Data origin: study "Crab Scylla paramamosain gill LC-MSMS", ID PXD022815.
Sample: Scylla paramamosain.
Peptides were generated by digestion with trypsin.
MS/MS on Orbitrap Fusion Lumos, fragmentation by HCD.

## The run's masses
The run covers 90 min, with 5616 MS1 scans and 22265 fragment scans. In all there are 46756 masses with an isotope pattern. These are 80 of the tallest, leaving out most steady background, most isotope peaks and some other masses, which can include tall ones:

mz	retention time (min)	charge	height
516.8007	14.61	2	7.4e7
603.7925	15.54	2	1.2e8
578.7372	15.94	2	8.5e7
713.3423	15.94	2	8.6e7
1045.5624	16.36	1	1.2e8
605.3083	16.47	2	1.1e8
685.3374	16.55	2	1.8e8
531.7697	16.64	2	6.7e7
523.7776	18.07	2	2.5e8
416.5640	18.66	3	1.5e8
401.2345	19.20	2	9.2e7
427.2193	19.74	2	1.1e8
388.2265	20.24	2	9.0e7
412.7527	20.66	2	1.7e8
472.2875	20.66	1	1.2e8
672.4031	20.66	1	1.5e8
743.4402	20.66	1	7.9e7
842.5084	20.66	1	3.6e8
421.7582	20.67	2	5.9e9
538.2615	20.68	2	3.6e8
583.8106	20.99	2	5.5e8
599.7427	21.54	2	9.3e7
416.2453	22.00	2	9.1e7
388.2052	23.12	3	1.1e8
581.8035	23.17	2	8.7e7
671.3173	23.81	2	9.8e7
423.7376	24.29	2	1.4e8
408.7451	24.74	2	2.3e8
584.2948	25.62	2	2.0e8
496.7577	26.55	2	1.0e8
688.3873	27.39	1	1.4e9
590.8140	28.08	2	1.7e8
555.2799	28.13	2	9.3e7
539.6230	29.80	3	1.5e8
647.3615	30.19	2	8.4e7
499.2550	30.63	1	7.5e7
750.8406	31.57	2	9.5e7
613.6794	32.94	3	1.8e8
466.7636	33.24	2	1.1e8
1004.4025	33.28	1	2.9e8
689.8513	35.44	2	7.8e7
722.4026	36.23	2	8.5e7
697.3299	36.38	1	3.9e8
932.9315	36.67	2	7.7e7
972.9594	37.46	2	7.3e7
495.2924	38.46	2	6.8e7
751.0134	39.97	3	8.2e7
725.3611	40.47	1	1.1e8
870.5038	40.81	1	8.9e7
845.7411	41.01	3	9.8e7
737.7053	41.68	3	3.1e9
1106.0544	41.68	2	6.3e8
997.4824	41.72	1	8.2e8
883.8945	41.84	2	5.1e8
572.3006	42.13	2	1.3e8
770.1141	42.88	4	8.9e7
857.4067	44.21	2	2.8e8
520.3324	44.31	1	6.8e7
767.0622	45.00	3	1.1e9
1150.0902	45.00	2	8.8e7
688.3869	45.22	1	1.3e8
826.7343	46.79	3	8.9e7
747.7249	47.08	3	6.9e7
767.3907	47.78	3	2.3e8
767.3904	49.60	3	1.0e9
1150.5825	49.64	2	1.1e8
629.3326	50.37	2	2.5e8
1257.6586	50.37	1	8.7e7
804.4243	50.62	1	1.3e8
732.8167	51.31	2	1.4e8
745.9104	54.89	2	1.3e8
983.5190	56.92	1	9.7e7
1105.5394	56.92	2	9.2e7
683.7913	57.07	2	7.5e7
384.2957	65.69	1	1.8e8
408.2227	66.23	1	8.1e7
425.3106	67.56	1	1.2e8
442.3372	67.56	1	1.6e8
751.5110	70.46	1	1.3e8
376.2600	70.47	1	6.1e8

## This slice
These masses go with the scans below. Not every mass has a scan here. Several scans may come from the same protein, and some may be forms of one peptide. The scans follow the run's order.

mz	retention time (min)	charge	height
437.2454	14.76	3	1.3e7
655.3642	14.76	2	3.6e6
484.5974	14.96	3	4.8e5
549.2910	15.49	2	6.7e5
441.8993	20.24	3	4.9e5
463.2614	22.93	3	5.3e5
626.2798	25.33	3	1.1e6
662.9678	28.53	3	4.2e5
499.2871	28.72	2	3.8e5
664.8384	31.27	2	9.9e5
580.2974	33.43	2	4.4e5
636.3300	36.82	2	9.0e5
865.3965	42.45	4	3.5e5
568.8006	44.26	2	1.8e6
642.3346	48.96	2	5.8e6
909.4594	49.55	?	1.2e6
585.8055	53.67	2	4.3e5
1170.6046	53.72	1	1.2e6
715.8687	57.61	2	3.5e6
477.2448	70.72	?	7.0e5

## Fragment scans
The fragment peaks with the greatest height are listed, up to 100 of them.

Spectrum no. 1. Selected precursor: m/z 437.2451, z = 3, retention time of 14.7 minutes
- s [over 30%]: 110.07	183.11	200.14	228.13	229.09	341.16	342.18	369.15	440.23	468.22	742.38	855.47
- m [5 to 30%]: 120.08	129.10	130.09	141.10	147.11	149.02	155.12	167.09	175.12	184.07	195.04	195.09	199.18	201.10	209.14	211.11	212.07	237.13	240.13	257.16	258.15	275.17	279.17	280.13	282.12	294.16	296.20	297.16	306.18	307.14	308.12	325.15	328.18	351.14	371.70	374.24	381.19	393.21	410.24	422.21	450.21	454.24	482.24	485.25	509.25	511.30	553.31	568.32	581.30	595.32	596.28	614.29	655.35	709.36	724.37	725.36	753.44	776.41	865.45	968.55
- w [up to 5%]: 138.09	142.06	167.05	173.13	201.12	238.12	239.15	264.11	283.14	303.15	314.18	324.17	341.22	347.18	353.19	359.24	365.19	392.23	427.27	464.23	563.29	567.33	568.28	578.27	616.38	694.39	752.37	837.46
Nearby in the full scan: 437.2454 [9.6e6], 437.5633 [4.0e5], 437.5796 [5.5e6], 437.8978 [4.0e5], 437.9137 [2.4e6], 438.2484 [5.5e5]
Annotated peaks:
m/z 147.11: y1 +K
m/z 275.17: y2 +Q
m/z 138.09: y2²⁺
m/z 374.24: y3 +V
m/z 511.30: y4 +H
m/z 568.32: y5 +G
m/z 655.35: y6 +S
m/z 328.18: y6²⁺
m/z 742.38: y7 +S
m/z 371.70: y7²⁺
m/z 855.47: y8 +I
m/z 968.55: y9 +L
m/z 228.13: b2 +IN
m/z 342.18: b3 +N
m/z 129.10: y1-H2O
m/z 130.09: y1-NH3
m/z 257.16: y2-H2O
m/z 258.15: y2-NH3
m/z 724.37: y7-H2O
m/z 725.36: y7-NH3
m/z 837.46: y8-H2O
m/z 211.11: b2-NH3
m/z 324.17: b3-H2O
m/z 325.15: b3-NH3
m/z 200.14: a2
m/z 314.18: a3
m/z 264.11: int SGH-H2O
m/z 282.12: int SGH
m/z 294.16: int GHV
m/z 341.22: int NLI
m/z 365.19: int HVQ
m/z 369.15: int SSGH
m/z 381.19: int SGHV
m/z 422.21: int GHVQ
m/z 110.07: imm H
Leading candidate: INNLISSGHVQK
How sure: very high, 99%
From: Profilin (D2DSN5)

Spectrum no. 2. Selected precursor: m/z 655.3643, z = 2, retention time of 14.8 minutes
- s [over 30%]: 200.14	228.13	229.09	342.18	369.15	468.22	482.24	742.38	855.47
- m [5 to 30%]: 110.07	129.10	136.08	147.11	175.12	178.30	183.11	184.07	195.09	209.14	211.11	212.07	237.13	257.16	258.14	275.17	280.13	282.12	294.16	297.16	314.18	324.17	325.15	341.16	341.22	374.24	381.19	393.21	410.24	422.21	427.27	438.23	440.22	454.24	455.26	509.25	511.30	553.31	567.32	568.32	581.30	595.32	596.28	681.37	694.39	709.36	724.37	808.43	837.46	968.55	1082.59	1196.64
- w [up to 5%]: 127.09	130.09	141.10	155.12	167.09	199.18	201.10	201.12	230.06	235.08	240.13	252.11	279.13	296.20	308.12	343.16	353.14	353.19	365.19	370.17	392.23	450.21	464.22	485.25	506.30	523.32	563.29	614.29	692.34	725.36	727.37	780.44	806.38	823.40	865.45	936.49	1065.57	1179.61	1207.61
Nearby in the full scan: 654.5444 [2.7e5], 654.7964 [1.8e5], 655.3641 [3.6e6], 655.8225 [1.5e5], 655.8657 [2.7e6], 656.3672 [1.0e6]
The same neutral mass as scan 1, in a different charge state and at about the same time. The peaks in common include that scan's y1, y2, y3, y4, y5, y7, y8 and y9.
Annotated peaks:
m/z 147.11: y1 +K
m/z 275.17: y2 +Q
m/z 374.24: y3 +V
m/z 511.30: y4 +H
m/z 568.32: y5 +G
m/z 742.38: y7 +SS
m/z 855.47: y8 +I
m/z 968.55: y9 +L
m/z 1082.59: y10 +N
m/z 1196.64: y11 +N
m/z 228.13: b2 +IN
m/z 342.18: b3 +N
m/z 455.26: b4 +L
m/z 936.49: b9
m/z 129.10: y1-H2O
m/z 130.09: y1-NH3
m/z 257.16: y2-H2O
m/z 258.14: y2-NH3
m/z 724.37: y7-H2O
m/z 725.36: y7-NH3
m/z 837.46: y8-H2O
m/z 1065.57: y10-NH3
m/z 1179.61: y11-NH3
m/z 211.11: b2-NH3
m/z 324.17: b3-H2O
m/z 325.15: b3-NH3
m/z 438.23: b4-NH3
m/z 200.14: a2
m/z 314.18: a3
m/z 427.27: a4
m/z 167.09: int GH-CO
m/z 183.11: int IS-H2O
m/z 195.09: int GH
m/z 201.10: int NN-CO
m/z 201.12: int IS
m/z 209.14: int HV-CO
m/z 229.09: int NN
m/z 237.13: int HV
m/z 282.12: int SGH
m/z 294.16: int GHV
m/z 341.22: int NLI
m/z 365.19: int HVQ
m/z 369.15: int SSGH
m/z 381.19: int SGHV
m/z 422.21: int GHVQ
m/z 110.07: imm H
Leading candidate: INNLISSGHVQK
How sure: very high, 99%
From: Profilin (D2DSN5)

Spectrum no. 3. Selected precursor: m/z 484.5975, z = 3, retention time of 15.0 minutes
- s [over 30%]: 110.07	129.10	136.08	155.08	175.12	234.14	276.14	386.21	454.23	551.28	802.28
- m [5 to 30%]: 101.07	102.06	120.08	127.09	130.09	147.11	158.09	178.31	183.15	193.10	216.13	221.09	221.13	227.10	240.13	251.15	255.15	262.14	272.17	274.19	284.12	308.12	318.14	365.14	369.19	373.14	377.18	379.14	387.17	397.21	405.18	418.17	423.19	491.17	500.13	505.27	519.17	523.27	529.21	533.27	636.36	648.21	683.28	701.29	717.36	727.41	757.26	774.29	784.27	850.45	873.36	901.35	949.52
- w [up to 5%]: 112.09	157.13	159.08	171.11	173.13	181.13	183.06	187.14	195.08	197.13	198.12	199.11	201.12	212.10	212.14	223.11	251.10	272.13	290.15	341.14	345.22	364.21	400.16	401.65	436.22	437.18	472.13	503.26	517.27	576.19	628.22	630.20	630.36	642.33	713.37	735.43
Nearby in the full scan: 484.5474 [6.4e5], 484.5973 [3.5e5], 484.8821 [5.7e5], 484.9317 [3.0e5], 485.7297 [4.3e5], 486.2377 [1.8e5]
Annotated peaks:
m/z 175.12: y1 +R
m/z 386.21: y3 +PN
m/z 523.27: y4 +H
m/z 262.14: y4²⁺
m/z 636.36: y5 +L
m/z 735.43: y6 +V
m/z 850.45: y7 +D
m/z 949.52: y8 +V
m/z 503.26: b4
m/z 717.36: b6 +VD
m/z 158.09: y1-NH3
m/z 272.13: y2-NH3
m/z 369.19: y3-NH3
m/z 240.13: b2-NH3
m/z 120.08: b2-H2O²⁺
m/z 387.17: b3-NH3
m/z 101.07: imm Q
m/z 110.07: imm H
m/z 112.09: imm R-NH3
Leading candidate: KQM[+15.9949]VVDVLHPNR
How sure: very high, 99%
From: 40S ribosomal protein S24 (O3P69_011392, A0AAW0T5H8)

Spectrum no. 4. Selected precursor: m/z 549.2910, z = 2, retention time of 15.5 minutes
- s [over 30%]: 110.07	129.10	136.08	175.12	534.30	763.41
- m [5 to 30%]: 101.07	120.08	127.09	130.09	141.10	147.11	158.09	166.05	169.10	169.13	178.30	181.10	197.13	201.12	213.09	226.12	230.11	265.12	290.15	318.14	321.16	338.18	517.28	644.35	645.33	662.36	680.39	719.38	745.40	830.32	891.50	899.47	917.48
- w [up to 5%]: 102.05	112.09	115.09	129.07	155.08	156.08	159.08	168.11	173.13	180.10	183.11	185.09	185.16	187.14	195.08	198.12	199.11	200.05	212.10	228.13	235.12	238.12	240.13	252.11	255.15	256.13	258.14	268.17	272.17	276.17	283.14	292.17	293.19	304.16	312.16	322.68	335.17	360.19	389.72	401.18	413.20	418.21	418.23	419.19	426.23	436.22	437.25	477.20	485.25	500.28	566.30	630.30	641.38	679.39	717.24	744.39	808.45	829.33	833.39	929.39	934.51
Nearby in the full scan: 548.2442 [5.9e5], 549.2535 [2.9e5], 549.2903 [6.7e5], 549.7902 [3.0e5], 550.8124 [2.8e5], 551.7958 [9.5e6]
Annotated peaks:
m/z 175.12: y1 +R
m/z 338.18: y2 +Y
m/z 437.25: y3 +V
m/z 534.30: y4 +P
m/z 662.36: y5 +Q
m/z 763.41: y6 +T
m/z 934.51: y7 +K[+43.0058]
m/z 335.17: b2 +YK[+43.0058]
m/z 436.22: b3 +T
m/z 158.09: y1-NH3
m/z 321.16: y2-NH3
m/z 517.28: y4-NH3
m/z 645.33: y5-NH3
m/z 745.40: y6-H2O
m/z 917.48: y7-NH3
m/z 318.14: b2-NH3
m/z 418.21: b3-H2O
m/z 419.19: b3-NH3
m/z 169.13: int PV-CO
m/z 197.13: int PV
m/z 198.12: int QP-CO
m/z 212.10: int TQ-H2O
m/z 226.12: int QP
m/z 230.11: int TQ
m/z 360.19: int PVY
m/z 426.23: int TQPV
m/z 101.07: imm Q
m/z 112.09: imm R-NH3
m/z 136.08: imm Y
Leading candidate: YK[+43.0058]TQPVYR
How sure: moderate, 80%
Not ruled out: [+43.0058]-YKTQPVYR (very low, 10%)
The peaks do not settle the modification site.
From: SMB domain-containing protein (O3P69_007356, A0AAW0V3Y8)

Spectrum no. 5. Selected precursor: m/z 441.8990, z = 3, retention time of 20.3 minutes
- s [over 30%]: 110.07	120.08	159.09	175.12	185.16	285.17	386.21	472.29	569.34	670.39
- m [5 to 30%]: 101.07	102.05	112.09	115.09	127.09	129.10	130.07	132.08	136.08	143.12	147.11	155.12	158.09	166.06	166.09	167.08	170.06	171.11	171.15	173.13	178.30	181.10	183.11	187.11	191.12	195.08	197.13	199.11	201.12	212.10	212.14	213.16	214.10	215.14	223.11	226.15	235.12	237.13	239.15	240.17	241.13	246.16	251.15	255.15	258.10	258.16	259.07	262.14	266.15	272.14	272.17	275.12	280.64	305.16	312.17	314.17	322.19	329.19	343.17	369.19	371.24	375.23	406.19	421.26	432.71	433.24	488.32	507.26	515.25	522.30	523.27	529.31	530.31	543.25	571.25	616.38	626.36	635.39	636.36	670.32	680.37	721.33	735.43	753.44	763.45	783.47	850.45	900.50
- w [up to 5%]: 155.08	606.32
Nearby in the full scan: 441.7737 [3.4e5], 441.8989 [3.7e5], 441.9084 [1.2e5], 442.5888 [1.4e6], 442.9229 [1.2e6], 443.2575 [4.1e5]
Relative to scan 3, this peptide measures about 128.10 Da lighter. The peaks in common include that scan's y1, y3, y4, y4²⁺, y5, y6 and y7.
Annotated peaks:
m/z 175.12: y1 +R
m/z 386.21: y3 +PN
m/z 523.27: y4 +H
m/z 262.14: y4²⁺
m/z 636.36: y5 +L
m/z 735.43: y6 +V
m/z 850.45: y7 +D
m/z 158.09: y1-NH3
m/z 272.14: y2-NH3
m/z 369.19: y3-NH3
m/z 212.10: b2-CH4SO
m/z 259.07: b2-NH3
m/z 571.25: b5-H2O
m/z 670.32: b6-H2O
m/z 101.07: a1
m/z 314.17: int VVD
m/z 110.07: imm H
m/z 112.09: imm R-NH3
Leading candidate: QM[+15.9949]VVDVLHPNR
How sure: very high, 99%
From: 40S ribosomal protein S24 (O3P69_011392, A0AAW0T5H8)

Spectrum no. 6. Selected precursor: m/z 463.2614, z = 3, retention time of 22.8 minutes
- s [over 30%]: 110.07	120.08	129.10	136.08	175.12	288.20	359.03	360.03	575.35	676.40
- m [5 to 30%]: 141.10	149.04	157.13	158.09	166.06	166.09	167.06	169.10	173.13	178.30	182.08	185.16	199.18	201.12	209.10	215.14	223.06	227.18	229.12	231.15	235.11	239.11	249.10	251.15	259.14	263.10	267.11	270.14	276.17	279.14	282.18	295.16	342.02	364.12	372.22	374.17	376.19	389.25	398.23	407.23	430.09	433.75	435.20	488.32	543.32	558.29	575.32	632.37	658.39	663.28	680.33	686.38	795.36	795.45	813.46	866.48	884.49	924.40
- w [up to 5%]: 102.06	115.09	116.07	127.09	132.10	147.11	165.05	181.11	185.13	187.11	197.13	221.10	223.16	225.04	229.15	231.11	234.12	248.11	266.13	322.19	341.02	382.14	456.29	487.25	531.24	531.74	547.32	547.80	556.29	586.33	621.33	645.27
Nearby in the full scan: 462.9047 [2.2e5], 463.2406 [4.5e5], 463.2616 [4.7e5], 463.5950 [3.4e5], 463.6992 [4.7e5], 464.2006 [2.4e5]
Annotated peaks:
m/z 175.12: y1 +R
m/z 389.25: y3 +LT
m/z 488.32: y4 +V
m/z 575.35: y5 +S
m/z 676.40: y6 +T
m/z 813.46: y7 +H
m/z 407.23: y7²⁺
m/z 884.49: y8 +A
m/z 575.32: b5
m/z 158.09: y1-NH3
m/z 372.22: y3-NH3
m/z 658.39: y6-H2O
m/z 795.45: y7-H2O
m/z 398.23: y7-H2O²⁺
m/z 866.48: y8-H2O
m/z 433.75: y8-H2O²⁺
m/z 621.33: y11-H2O²⁺
m/z 374.17: b3-NH3
m/z 487.25: b4-NH3
m/z 558.29: b5-NH3
m/z 547.80: b10-H2O²⁺
m/z 547.32: a5
m/z 157.13: int LA-CO
m/z 169.10: int SV-H2O
m/z 181.11: int AH-CO
m/z 185.13: int LA
m/z 187.11: int SV
m/z 197.13: int LT-H2O
m/z 201.12: int DL-CO
m/z 209.10: int AH
m/z 215.14: int LT
m/z 221.10: int HT-H2O
m/z 229.12: int DL
m/z 235.11: int FD-CO
m/z 239.11: int HT
m/z 263.10: int FD
m/z 322.19: int LAH
m/z 376.19: int FDL
m/z 110.07: imm H
m/z 120.08: imm F
Leading candidate: KFDLAHTSVLTR
How sure: very high, 99%
From: Phosphoglycerate mutase (O3P69_017993, A0AAW0TIS7)

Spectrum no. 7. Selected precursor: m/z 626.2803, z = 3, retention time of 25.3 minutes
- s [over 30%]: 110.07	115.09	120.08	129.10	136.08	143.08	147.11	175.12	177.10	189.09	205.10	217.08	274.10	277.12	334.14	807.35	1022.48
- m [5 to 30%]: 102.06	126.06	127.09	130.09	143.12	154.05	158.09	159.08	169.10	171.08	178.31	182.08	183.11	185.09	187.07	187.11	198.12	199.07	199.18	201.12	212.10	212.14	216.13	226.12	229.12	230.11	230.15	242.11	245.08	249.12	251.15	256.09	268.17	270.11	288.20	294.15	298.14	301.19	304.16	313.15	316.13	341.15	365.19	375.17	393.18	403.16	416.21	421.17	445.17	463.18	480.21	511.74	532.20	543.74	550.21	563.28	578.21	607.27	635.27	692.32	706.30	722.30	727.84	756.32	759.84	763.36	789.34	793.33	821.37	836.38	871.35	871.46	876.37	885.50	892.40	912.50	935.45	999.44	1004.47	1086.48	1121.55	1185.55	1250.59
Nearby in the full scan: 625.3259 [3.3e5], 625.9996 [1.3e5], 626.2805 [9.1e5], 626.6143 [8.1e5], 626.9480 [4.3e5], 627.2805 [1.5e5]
Annotated peaks:
m/z 147.11: y1 +K
m/z 294.15: y2 +M[+15.9949]
m/z 365.19: y3 +A
m/z 480.21: y4 +D
m/z 756.32: y6 +EF
m/z 871.35: y7 +D
m/z 999.44: y8 +K
m/z 1086.48: y9 +S
m/z 543.74: y9²⁺
m/z 1185.55: y10 +V
m/z 759.84: y13²⁺ +GFE
m/z 143.08: b2 +AA
m/z 230.11: b3 +S
m/z 129.10: y1-H2O
m/z 130.09: y1-NH3
m/z 230.15: y2-CH4SO
m/z 277.12: y2-NH3
m/z 301.19: y3-CH4SO
m/z 416.21: y4-CH4SO
m/z 463.18: y4-NH3
m/z 563.28: y5-CH4SO
m/z 692.32: y6-CH4SO
m/z 807.35: y7-CH4SO
m/z 935.45: y8-CH4SO
m/z 1022.48: y9-CH4SO
m/z 511.74: y9-CH4SO²⁺
m/z 1121.55: y10-CH4SO
m/z 1250.59: y11-CH4SO
m/z 727.84: y13-CH4SO²⁺
m/z 212.10: b3-H2O
m/z 341.15: b4-H2O
m/z 115.09: a2
m/z 256.09: int SEG-H2O
m/z 274.10: int SEG
m/z 316.13: int EGF-H2O
m/z 334.14: int EGF
m/z 421.17: int SEGF
m/z 102.06: imm E
m/z 120.08: imm F
Leading candidate: AASEGFEVSKDEFDAM[+15.9949]K
How sure: very high, 99%
From: Profilin (D2DSN5)

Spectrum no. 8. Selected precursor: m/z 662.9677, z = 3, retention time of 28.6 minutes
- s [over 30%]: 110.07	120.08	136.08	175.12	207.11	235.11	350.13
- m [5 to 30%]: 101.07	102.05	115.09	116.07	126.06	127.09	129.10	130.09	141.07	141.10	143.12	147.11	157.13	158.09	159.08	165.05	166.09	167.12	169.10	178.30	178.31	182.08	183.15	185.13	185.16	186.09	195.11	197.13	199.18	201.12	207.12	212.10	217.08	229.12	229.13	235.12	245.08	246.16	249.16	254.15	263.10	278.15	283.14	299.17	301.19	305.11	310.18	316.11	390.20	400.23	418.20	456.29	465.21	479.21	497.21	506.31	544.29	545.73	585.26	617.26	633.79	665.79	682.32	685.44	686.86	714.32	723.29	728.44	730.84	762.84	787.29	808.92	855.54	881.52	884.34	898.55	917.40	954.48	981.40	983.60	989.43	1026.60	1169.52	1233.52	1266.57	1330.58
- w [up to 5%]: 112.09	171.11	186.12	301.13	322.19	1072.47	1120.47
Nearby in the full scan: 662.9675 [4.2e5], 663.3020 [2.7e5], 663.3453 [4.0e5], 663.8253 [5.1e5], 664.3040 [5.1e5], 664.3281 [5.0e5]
Annotated peaks:
m/z 147.11: y1 +K
m/z 310.18: y2 +Y
m/z 544.29: y4 +PH
m/z 989.43: y8
m/z 1233.52: y10 +PM[+15.9949]
m/z 617.26: y10²⁺
m/z 1330.58: y11 +P
m/z 665.79: y11²⁺
m/z 714.32: y12²⁺ +P
m/z 762.84: y13²⁺ +P
m/z 235.11: b2 +SF
m/z 350.13: b3 +D
m/z 129.10: y1-H2O
m/z 130.09: y1-NH3
m/z 1072.47: y9-CH4SO
m/z 1169.52: y10-CH4SO
m/z 585.26: y10-CH4SO²⁺
m/z 1266.57: y11-CH4SO
m/z 633.79: y11-CH4SO²⁺
m/z 682.32: y12-CH4SO²⁺
m/z 730.84: y13-CH4SO²⁺
m/z 207.11: a2
m/z 102.05: imm E
m/z 110.07: imm H
m/z 120.08: imm F
m/z 136.08: imm Y
Leading candidate: SFDIPPPPM[+15.9949]DESNPHYK
How sure: very high, 99%
From: Phosphoglycerate mutase (O3P69_017993, A0AAW0TIS7)

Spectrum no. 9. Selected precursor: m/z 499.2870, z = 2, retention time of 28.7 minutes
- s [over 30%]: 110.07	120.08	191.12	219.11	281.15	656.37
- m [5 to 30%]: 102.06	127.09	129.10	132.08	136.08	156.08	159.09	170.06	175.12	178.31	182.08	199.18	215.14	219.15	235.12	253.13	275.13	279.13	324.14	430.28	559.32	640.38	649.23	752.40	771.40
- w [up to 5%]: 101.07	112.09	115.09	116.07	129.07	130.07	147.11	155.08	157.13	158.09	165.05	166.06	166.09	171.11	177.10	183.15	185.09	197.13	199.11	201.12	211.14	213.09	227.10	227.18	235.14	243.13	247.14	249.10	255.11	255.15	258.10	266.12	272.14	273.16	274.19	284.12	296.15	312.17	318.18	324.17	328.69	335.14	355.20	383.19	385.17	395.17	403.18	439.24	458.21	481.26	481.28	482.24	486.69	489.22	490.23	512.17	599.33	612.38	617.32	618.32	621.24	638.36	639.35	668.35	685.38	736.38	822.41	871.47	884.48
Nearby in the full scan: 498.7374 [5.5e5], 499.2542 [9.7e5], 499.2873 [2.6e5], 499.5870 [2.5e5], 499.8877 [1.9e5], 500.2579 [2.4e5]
Annotated peaks:
m/z 175.12: y1 +R
m/z 274.19: y2 +V
m/z 430.28: y4 +GV
m/z 559.32: y5 +E
m/z 656.37: y6 +P
m/z 328.69: y6²⁺
m/z 771.40: y7 +D
m/z 884.48: y8 +I
m/z 227.18: b2 +LI
m/z 158.09: y1-NH3
m/z 638.36: y6-H2O
m/z 639.35: y6-NH3
m/z 199.18: a2
m/z 102.06: imm E
m/z 112.09: imm R-NH3
Leading candidate: LIDPEGVVR
How sure: very high, 99%
From: thioredoxin-dependent peroxiredoxin (O3P69_011146, A0AAW0SSS3)

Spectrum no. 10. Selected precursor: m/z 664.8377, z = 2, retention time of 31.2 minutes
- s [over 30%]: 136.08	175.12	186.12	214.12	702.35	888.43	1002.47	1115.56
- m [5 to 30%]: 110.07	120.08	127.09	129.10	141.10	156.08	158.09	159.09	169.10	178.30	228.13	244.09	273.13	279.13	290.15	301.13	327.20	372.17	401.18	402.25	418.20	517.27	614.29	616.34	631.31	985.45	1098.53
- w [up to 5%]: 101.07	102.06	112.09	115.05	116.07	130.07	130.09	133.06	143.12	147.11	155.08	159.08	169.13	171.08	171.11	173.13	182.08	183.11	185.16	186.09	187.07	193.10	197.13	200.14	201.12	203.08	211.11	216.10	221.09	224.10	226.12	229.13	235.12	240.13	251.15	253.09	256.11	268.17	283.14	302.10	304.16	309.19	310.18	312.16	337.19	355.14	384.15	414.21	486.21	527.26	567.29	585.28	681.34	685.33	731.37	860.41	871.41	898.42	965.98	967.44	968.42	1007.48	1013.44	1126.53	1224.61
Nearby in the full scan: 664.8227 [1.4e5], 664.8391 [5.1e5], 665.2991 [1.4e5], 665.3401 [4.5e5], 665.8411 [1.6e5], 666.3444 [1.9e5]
Annotated peaks:
m/z 175.12: y1 +R
m/z 304.16: y2 +E
m/z 418.20: y3 +N
m/z 517.27: y4 +V
m/z 631.31: y5 +N
m/z 702.35: y6 +A
m/z 888.43: y7 +W
m/z 1002.47: y8 +N
m/z 1115.56: y9 +I
m/z 214.12: b2 +NV
m/z 327.20: b3 +I
m/z 158.09: y1-NH3
m/z 401.18: y3-NH3
m/z 614.29: y5-NH3
m/z 685.33: y6-NH3
m/z 871.41: y7-NH3
m/z 985.45: y8-NH3
m/z 1098.53: y9-NH3
m/z 309.19: b3-H2O
m/z 310.18: b3-NH3
m/z 681.34: b6-NH3
m/z 186.12: a2
m/z 186.09: int AN
m/z 200.14: int IN-CO
m/z 216.10: int NE-CO
m/z 228.13: int IN
m/z 244.09: int NE
m/z 273.13: int NW-CO
m/z 301.13: int NW
m/z 372.17: int NWA
m/z 414.21: int INW
m/z 486.21: int NWAN
m/z 102.06: imm E
m/z 112.09: imm R-NH3
m/z 159.09: imm W
Leading candidate: NVINWANVNER
How sure: very high, 99%
From: superoxide dismutase (D2KHX0)

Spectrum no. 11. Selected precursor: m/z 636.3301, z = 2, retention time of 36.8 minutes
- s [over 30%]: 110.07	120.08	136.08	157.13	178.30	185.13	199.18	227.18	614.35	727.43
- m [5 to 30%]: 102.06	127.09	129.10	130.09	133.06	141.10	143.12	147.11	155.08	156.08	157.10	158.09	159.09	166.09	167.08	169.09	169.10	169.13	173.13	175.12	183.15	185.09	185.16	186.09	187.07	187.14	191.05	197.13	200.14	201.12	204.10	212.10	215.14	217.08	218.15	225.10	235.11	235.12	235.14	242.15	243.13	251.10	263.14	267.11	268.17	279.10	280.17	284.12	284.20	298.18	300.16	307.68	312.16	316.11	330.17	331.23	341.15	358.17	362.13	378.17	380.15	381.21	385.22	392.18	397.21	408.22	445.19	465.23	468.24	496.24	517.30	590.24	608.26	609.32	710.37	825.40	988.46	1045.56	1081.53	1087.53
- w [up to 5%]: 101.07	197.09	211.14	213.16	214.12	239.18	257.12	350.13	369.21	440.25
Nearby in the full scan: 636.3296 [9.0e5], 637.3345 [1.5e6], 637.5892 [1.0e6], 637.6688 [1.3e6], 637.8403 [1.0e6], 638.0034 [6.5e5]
Annotated peaks:
m/z 147.11: y1 +K
m/z 218.15: y2 +A
m/z 381.21: y3 +Y
m/z 496.24: y4 +D
m/z 609.32: y5 +L
m/z 710.37: y6 +T
m/z 825.40: y7 +D
m/z 988.46: y8 +Y
m/z 1087.53: y9 +V
m/z 185.13: b2 +AL
m/z 284.20: b3 +V
m/z 129.10: y1-H2O
m/z 130.09: y1-NH3
m/z 200.14: y2-H2O
m/z 201.12: y2-NH3
m/z 157.13: a2
m/z 312.16: int DTL-H2O
m/z 330.17: int DTL
m/z 350.13: int DYA
m/z 362.13: int YDT-H2O
m/z 378.17: int VYD
m/z 380.15: int YDT
m/z 392.18: int LDY
m/z 445.19: int DTLD
m/z 136.08: imm Y
Leading candidate: ALVYDTLDYAK
How sure: very high, 99%
From: 40S ribosomal protein S24 (O3P69_011392, A0AAW0T5H8)

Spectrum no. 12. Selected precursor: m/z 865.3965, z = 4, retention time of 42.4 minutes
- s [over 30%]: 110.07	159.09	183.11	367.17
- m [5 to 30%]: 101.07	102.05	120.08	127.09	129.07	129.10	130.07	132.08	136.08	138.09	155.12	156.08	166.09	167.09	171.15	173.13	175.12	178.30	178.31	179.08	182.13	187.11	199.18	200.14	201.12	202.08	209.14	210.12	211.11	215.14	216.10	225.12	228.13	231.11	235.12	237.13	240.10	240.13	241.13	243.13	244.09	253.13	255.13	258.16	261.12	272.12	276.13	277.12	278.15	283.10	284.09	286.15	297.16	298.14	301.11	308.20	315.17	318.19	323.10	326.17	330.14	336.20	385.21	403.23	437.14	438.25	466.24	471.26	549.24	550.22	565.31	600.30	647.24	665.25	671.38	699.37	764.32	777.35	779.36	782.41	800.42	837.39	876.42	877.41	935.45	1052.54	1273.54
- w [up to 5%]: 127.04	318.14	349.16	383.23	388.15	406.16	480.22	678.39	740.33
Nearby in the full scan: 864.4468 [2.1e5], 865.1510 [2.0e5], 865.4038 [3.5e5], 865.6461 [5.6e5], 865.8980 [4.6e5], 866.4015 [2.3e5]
Annotated peaks: -
Leading candidate: none found

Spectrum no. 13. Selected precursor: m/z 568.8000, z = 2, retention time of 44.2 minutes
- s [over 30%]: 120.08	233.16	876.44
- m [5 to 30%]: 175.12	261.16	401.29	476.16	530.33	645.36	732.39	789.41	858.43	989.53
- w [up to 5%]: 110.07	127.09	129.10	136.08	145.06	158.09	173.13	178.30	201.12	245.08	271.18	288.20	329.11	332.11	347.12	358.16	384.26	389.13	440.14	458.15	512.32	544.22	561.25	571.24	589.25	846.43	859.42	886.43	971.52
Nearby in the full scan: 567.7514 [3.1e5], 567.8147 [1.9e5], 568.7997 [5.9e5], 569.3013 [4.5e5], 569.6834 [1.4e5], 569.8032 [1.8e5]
Annotated peaks:
m/z 175.12: y1 +R
m/z 288.20: y2 +L
m/z 401.29: y3 +I
m/z 530.33: y4 +E
m/z 645.36: y5 +D
m/z 732.39: y6 +S
m/z 789.41: y7 +G
m/z 876.44: y8 +S
m/z 989.53: y9 +L
m/z 261.16: b2 +FL
m/z 158.09: y1-NH3
m/z 271.18: y2-NH3
m/z 384.26: y3-NH3
m/z 512.32: y4-H2O
m/z 858.43: y8-H2O
m/z 859.42: y8-NH3
m/z 971.52: y9-H2O
m/z 233.16: a2
m/z 145.06: int SG
m/z 173.13: int LS-CO
m/z 201.12: int LS
m/z 245.08: int DE
m/z 332.11: int SDE
m/z 347.12: int SGSD
m/z 358.16: int DEI
m/z 389.13: int GSDE
m/z 120.08: imm F
Leading candidate: FLSGSDEILR
How sure: very high, 99%
From: Profilin (D2DSN5)

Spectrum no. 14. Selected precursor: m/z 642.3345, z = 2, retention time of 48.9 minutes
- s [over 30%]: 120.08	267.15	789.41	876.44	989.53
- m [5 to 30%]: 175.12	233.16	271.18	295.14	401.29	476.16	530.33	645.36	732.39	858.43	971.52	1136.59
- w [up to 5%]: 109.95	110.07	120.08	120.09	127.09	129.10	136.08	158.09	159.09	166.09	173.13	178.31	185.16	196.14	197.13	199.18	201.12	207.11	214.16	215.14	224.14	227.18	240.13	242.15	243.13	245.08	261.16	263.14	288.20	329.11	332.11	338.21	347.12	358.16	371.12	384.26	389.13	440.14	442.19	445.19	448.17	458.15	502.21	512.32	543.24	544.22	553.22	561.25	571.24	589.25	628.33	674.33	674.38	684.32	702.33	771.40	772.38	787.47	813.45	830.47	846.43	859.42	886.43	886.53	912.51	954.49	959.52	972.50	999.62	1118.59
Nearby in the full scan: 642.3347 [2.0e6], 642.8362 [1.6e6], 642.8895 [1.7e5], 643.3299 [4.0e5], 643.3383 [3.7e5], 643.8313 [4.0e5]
Against scan 13, this peptide measures about 147.07 Da heavier. Recurring here: that scan's y2, y3, y4, y5, y6, y7, y8 and y9.
Annotated peaks:
m/z 175.12: y1 +R
m/z 288.20: y2 +L
m/z 401.29: y3 +I
m/z 530.33: y4 +E
m/z 645.36: y5 +D
m/z 732.39: y6 +S
m/z 789.41: y7 +G
m/z 876.44: y8 +S
m/z 989.53: y9 +L
m/z 1136.59: y10 +F
m/z 295.14: b2 +FF
m/z 158.09: y1-NH3
m/z 271.18: y2-NH3
m/z 384.26: y3-NH3
m/z 512.32: y4-H2O
m/z 628.33: y5-NH3
m/z 771.40: y7-H2O
m/z 772.38: y7-NH3
m/z 858.43: y8-H2O
m/z 859.42: y8-NH3
m/z 971.52: y9-H2O
m/z 972.50: y9-NH3
m/z 1118.59: y10-H2O
m/z 267.15: a2
m/z 173.13: int LS-CO
m/z 199.18: int IL-CO
m/z 201.12: int LS
m/z 215.14: int EI-CO
m/z 227.18: int IL
m/z 233.16: int FL-CO
m/z 243.13: int EI
m/z 245.08: int DE
m/z 261.16: int FL
m/z 332.11: int SDE
m/z 347.12: int SGSD
m/z 358.16: int DEI
m/z 389.13: int GSDE
m/z 445.19: int SDEI
m/z 120.08: imm F
Leading candidate: FFLSGSDEILR
How sure: very high, 99%
From: Profilin (D2DSN5)

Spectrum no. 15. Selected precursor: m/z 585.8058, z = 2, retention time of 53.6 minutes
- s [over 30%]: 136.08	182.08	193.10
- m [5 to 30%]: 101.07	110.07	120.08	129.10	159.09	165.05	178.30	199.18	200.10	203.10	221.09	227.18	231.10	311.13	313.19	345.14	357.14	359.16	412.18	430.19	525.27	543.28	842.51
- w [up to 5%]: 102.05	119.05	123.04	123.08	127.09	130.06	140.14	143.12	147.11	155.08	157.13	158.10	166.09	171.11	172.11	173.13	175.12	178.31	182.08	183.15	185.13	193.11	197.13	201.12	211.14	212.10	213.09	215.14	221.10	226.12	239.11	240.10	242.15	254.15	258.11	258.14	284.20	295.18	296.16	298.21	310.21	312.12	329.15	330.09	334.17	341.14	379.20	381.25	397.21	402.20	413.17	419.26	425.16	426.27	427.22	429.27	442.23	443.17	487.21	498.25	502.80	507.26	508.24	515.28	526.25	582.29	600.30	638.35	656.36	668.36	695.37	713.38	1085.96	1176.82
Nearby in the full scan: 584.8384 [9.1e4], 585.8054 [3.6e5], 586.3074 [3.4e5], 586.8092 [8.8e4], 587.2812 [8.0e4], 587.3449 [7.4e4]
Annotated peaks:
m/z 182.08: y1 +Y
m/z 345.14: y2 +Y
m/z 231.10: b2 +TE
m/z 359.16: b3 +Q
m/z 430.19: b4 +A
m/z 543.28: b5 +I
m/z 656.36: b6 +I
m/z 213.09: b2-H2O
m/z 341.14: b3-H2O
m/z 412.18: b4-H2O
m/z 413.17: b4-NH3
m/z 525.27: b5-H2O
m/z 526.25: b5-NH3
m/z 638.35: b6-H2O
m/z 203.10: a2
m/z 402.20: a4
m/z 515.28: a5
m/z 143.12: int IG-CO
m/z 157.13: int AI-CO
m/z 171.11: int IG
m/z 172.11: int QA-CO
m/z 185.13: int AI
m/z 193.10: int GY-CO
m/z 199.18: int II-CO
m/z 200.10: int QA
m/z 221.09: int GY
m/z 227.18: int II
m/z 240.10: int EQ-H2O
m/z 258.11: int EQ
m/z 284.20: int IIG
m/z 298.21: int AII
m/z 311.13: int EQA-H2O
m/z 313.19: int QAI
m/z 329.15: int EQA
m/z 334.17: int IGY
m/z 426.27: int QAII
m/z 442.23: int EQAI
m/z 101.07: imm Q
m/z 102.05: imm E
m/z 136.08: imm Y
Leading candidate: TEQAIIIGYY
How sure: very high, 98%
From: Profilin (D2DSN5)

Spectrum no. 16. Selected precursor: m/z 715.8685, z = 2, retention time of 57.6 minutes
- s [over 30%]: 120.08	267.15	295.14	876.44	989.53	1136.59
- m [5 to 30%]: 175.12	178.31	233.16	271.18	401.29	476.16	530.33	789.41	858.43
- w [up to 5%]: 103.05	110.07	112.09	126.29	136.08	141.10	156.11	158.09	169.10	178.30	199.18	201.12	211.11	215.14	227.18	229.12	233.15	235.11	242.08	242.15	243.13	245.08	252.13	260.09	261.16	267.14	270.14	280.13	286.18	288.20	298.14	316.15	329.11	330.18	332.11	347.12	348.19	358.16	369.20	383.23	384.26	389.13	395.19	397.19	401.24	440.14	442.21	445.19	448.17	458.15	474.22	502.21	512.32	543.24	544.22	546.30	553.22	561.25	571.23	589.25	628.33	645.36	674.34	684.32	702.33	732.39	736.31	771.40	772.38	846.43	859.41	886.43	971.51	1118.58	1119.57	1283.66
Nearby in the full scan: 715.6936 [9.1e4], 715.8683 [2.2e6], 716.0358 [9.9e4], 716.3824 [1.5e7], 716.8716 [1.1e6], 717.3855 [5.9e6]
Against scan 14, the neutral mass is about 147.07 Da heavier. The peaks in common include scan 14's y3, y4, y5, y6, y7, y8, y9 and y10.
Annotated peaks:
m/z 175.12: y1 +R
m/z 288.20: y2 +L
m/z 401.29: y3 +I
m/z 530.33: y4 +E
m/z 645.36: y5 +D
m/z 732.39: y6 +S
m/z 789.41: y7 +G
m/z 876.44: y8 +S
m/z 989.53: y9 +L
m/z 1136.59: y10 +F
m/z 1283.66: y11 +F
m/z 295.14: b2 +FF
m/z 442.21: b3 +F
m/z 158.09: y1-NH3
m/z 271.18: y2-NH3
m/z 384.26: y3-NH3
m/z 512.32: y4-H2O
m/z 628.33: y5-NH3
m/z 771.40: y7-H2O
m/z 772.38: y7-NH3
m/z 858.43: y8-H2O
m/z 859.41: y8-NH3
m/z 971.51: y9-H2O
m/z 1118.58: y10-H2O
m/z 1119.57: y10-NH3
m/z 267.15: a2
m/z 199.18: int IL-CO
m/z 201.12: int LS
m/z 215.14: int EI-CO
m/z 227.18: int IL
m/z 233.16: int FL-CO
m/z 242.08: int GSD-H2O
m/z 243.13: int EI
m/z 245.08: int DE
m/z 260.09: int GSD
m/z 261.16: int FL
m/z 330.18: int FLS-H2O
m/z 332.11: int SDE
m/z 347.12: int SGSD
m/z 348.19: int FLS
m/z 358.16: int DEI
m/z 389.13: int GSDE
m/z 445.19: int SDEI
m/z 112.09: imm R-NH3
m/z 120.08: imm F
Leading candidate: FFFLSGSDEILR
How sure: very high, 99%
From: Profilin (D2DSN5)

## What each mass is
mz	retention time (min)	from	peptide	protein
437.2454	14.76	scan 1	INNLISSGHVQK	Profilin (D2DSN5)
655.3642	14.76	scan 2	INNLISSGHVQK	Profilin (D2DSN5)
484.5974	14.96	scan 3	KQM[+15.9949]VVDVLHPNR	40S ribosomal protein S24 (A0AAW0T5H8)
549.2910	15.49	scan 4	YK[+43.0058]TQPVYR (site uncertain)	SMB domain-containing protein (A0AAW0V3Y8)
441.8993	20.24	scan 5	QM[+15.9949]VVDVLHPNR	40S ribosomal protein S24 (A0AAW0T5H8)
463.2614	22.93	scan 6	KFDLAHTSVLTR	Phosphoglycerate mutase (A0AAW0TIS7)
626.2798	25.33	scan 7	AASEGFEVSKDEFDAM[+15.9949]K	Profilin (D2DSN5)
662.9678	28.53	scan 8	SFDIPPPPM[+15.9949]DESNPHYK	Phosphoglycerate mutase (A0AAW0TIS7)
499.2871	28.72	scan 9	LIDPEGVVR	thioredoxin-dependent peroxiredoxin (A0AAW0SSS3)
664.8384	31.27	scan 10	NVINWANVNER	superoxide dismutase (D2KHX0)
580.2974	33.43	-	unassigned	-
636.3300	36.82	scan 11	ALVYDTLDYAK	40S ribosomal protein S24 (A0AAW0T5H8)
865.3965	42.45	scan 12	unassigned	-
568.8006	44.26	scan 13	FLSGSDEILR	Profilin (D2DSN5)
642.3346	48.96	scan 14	FFLSGSDEILR	Profilin (D2DSN5)
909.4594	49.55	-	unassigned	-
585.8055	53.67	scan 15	TEQAIIIGYY	Profilin (D2DSN5)
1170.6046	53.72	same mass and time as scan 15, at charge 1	TEQAIIIGYY	Profilin (D2DSN5)
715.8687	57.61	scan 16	FFFLSGSDEILR	Profilin (D2DSN5)
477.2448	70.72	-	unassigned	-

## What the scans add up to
- Scans 1, 2, 7, 13, 14, 15 and 16: 6 peptides of Profilin (D2DSN5). These scans cover residues 28-39, 51-67, 88-99 and 112-121 of its 146 residues.
- Scans 3, 5 and 11: 3 peptides of 40S ribosomal protein S24 (O3P69_011392, A0AAW0T5H8). These scans cover residues 25-36 and 77-87 of its 176 residues.
- Scans 6 and 8: 2 peptides of Phosphoglycerate mutase (O3P69_017993, A0AAW0TIS7). These scans cover residues 111-122 and 178-194 of its 314 residues.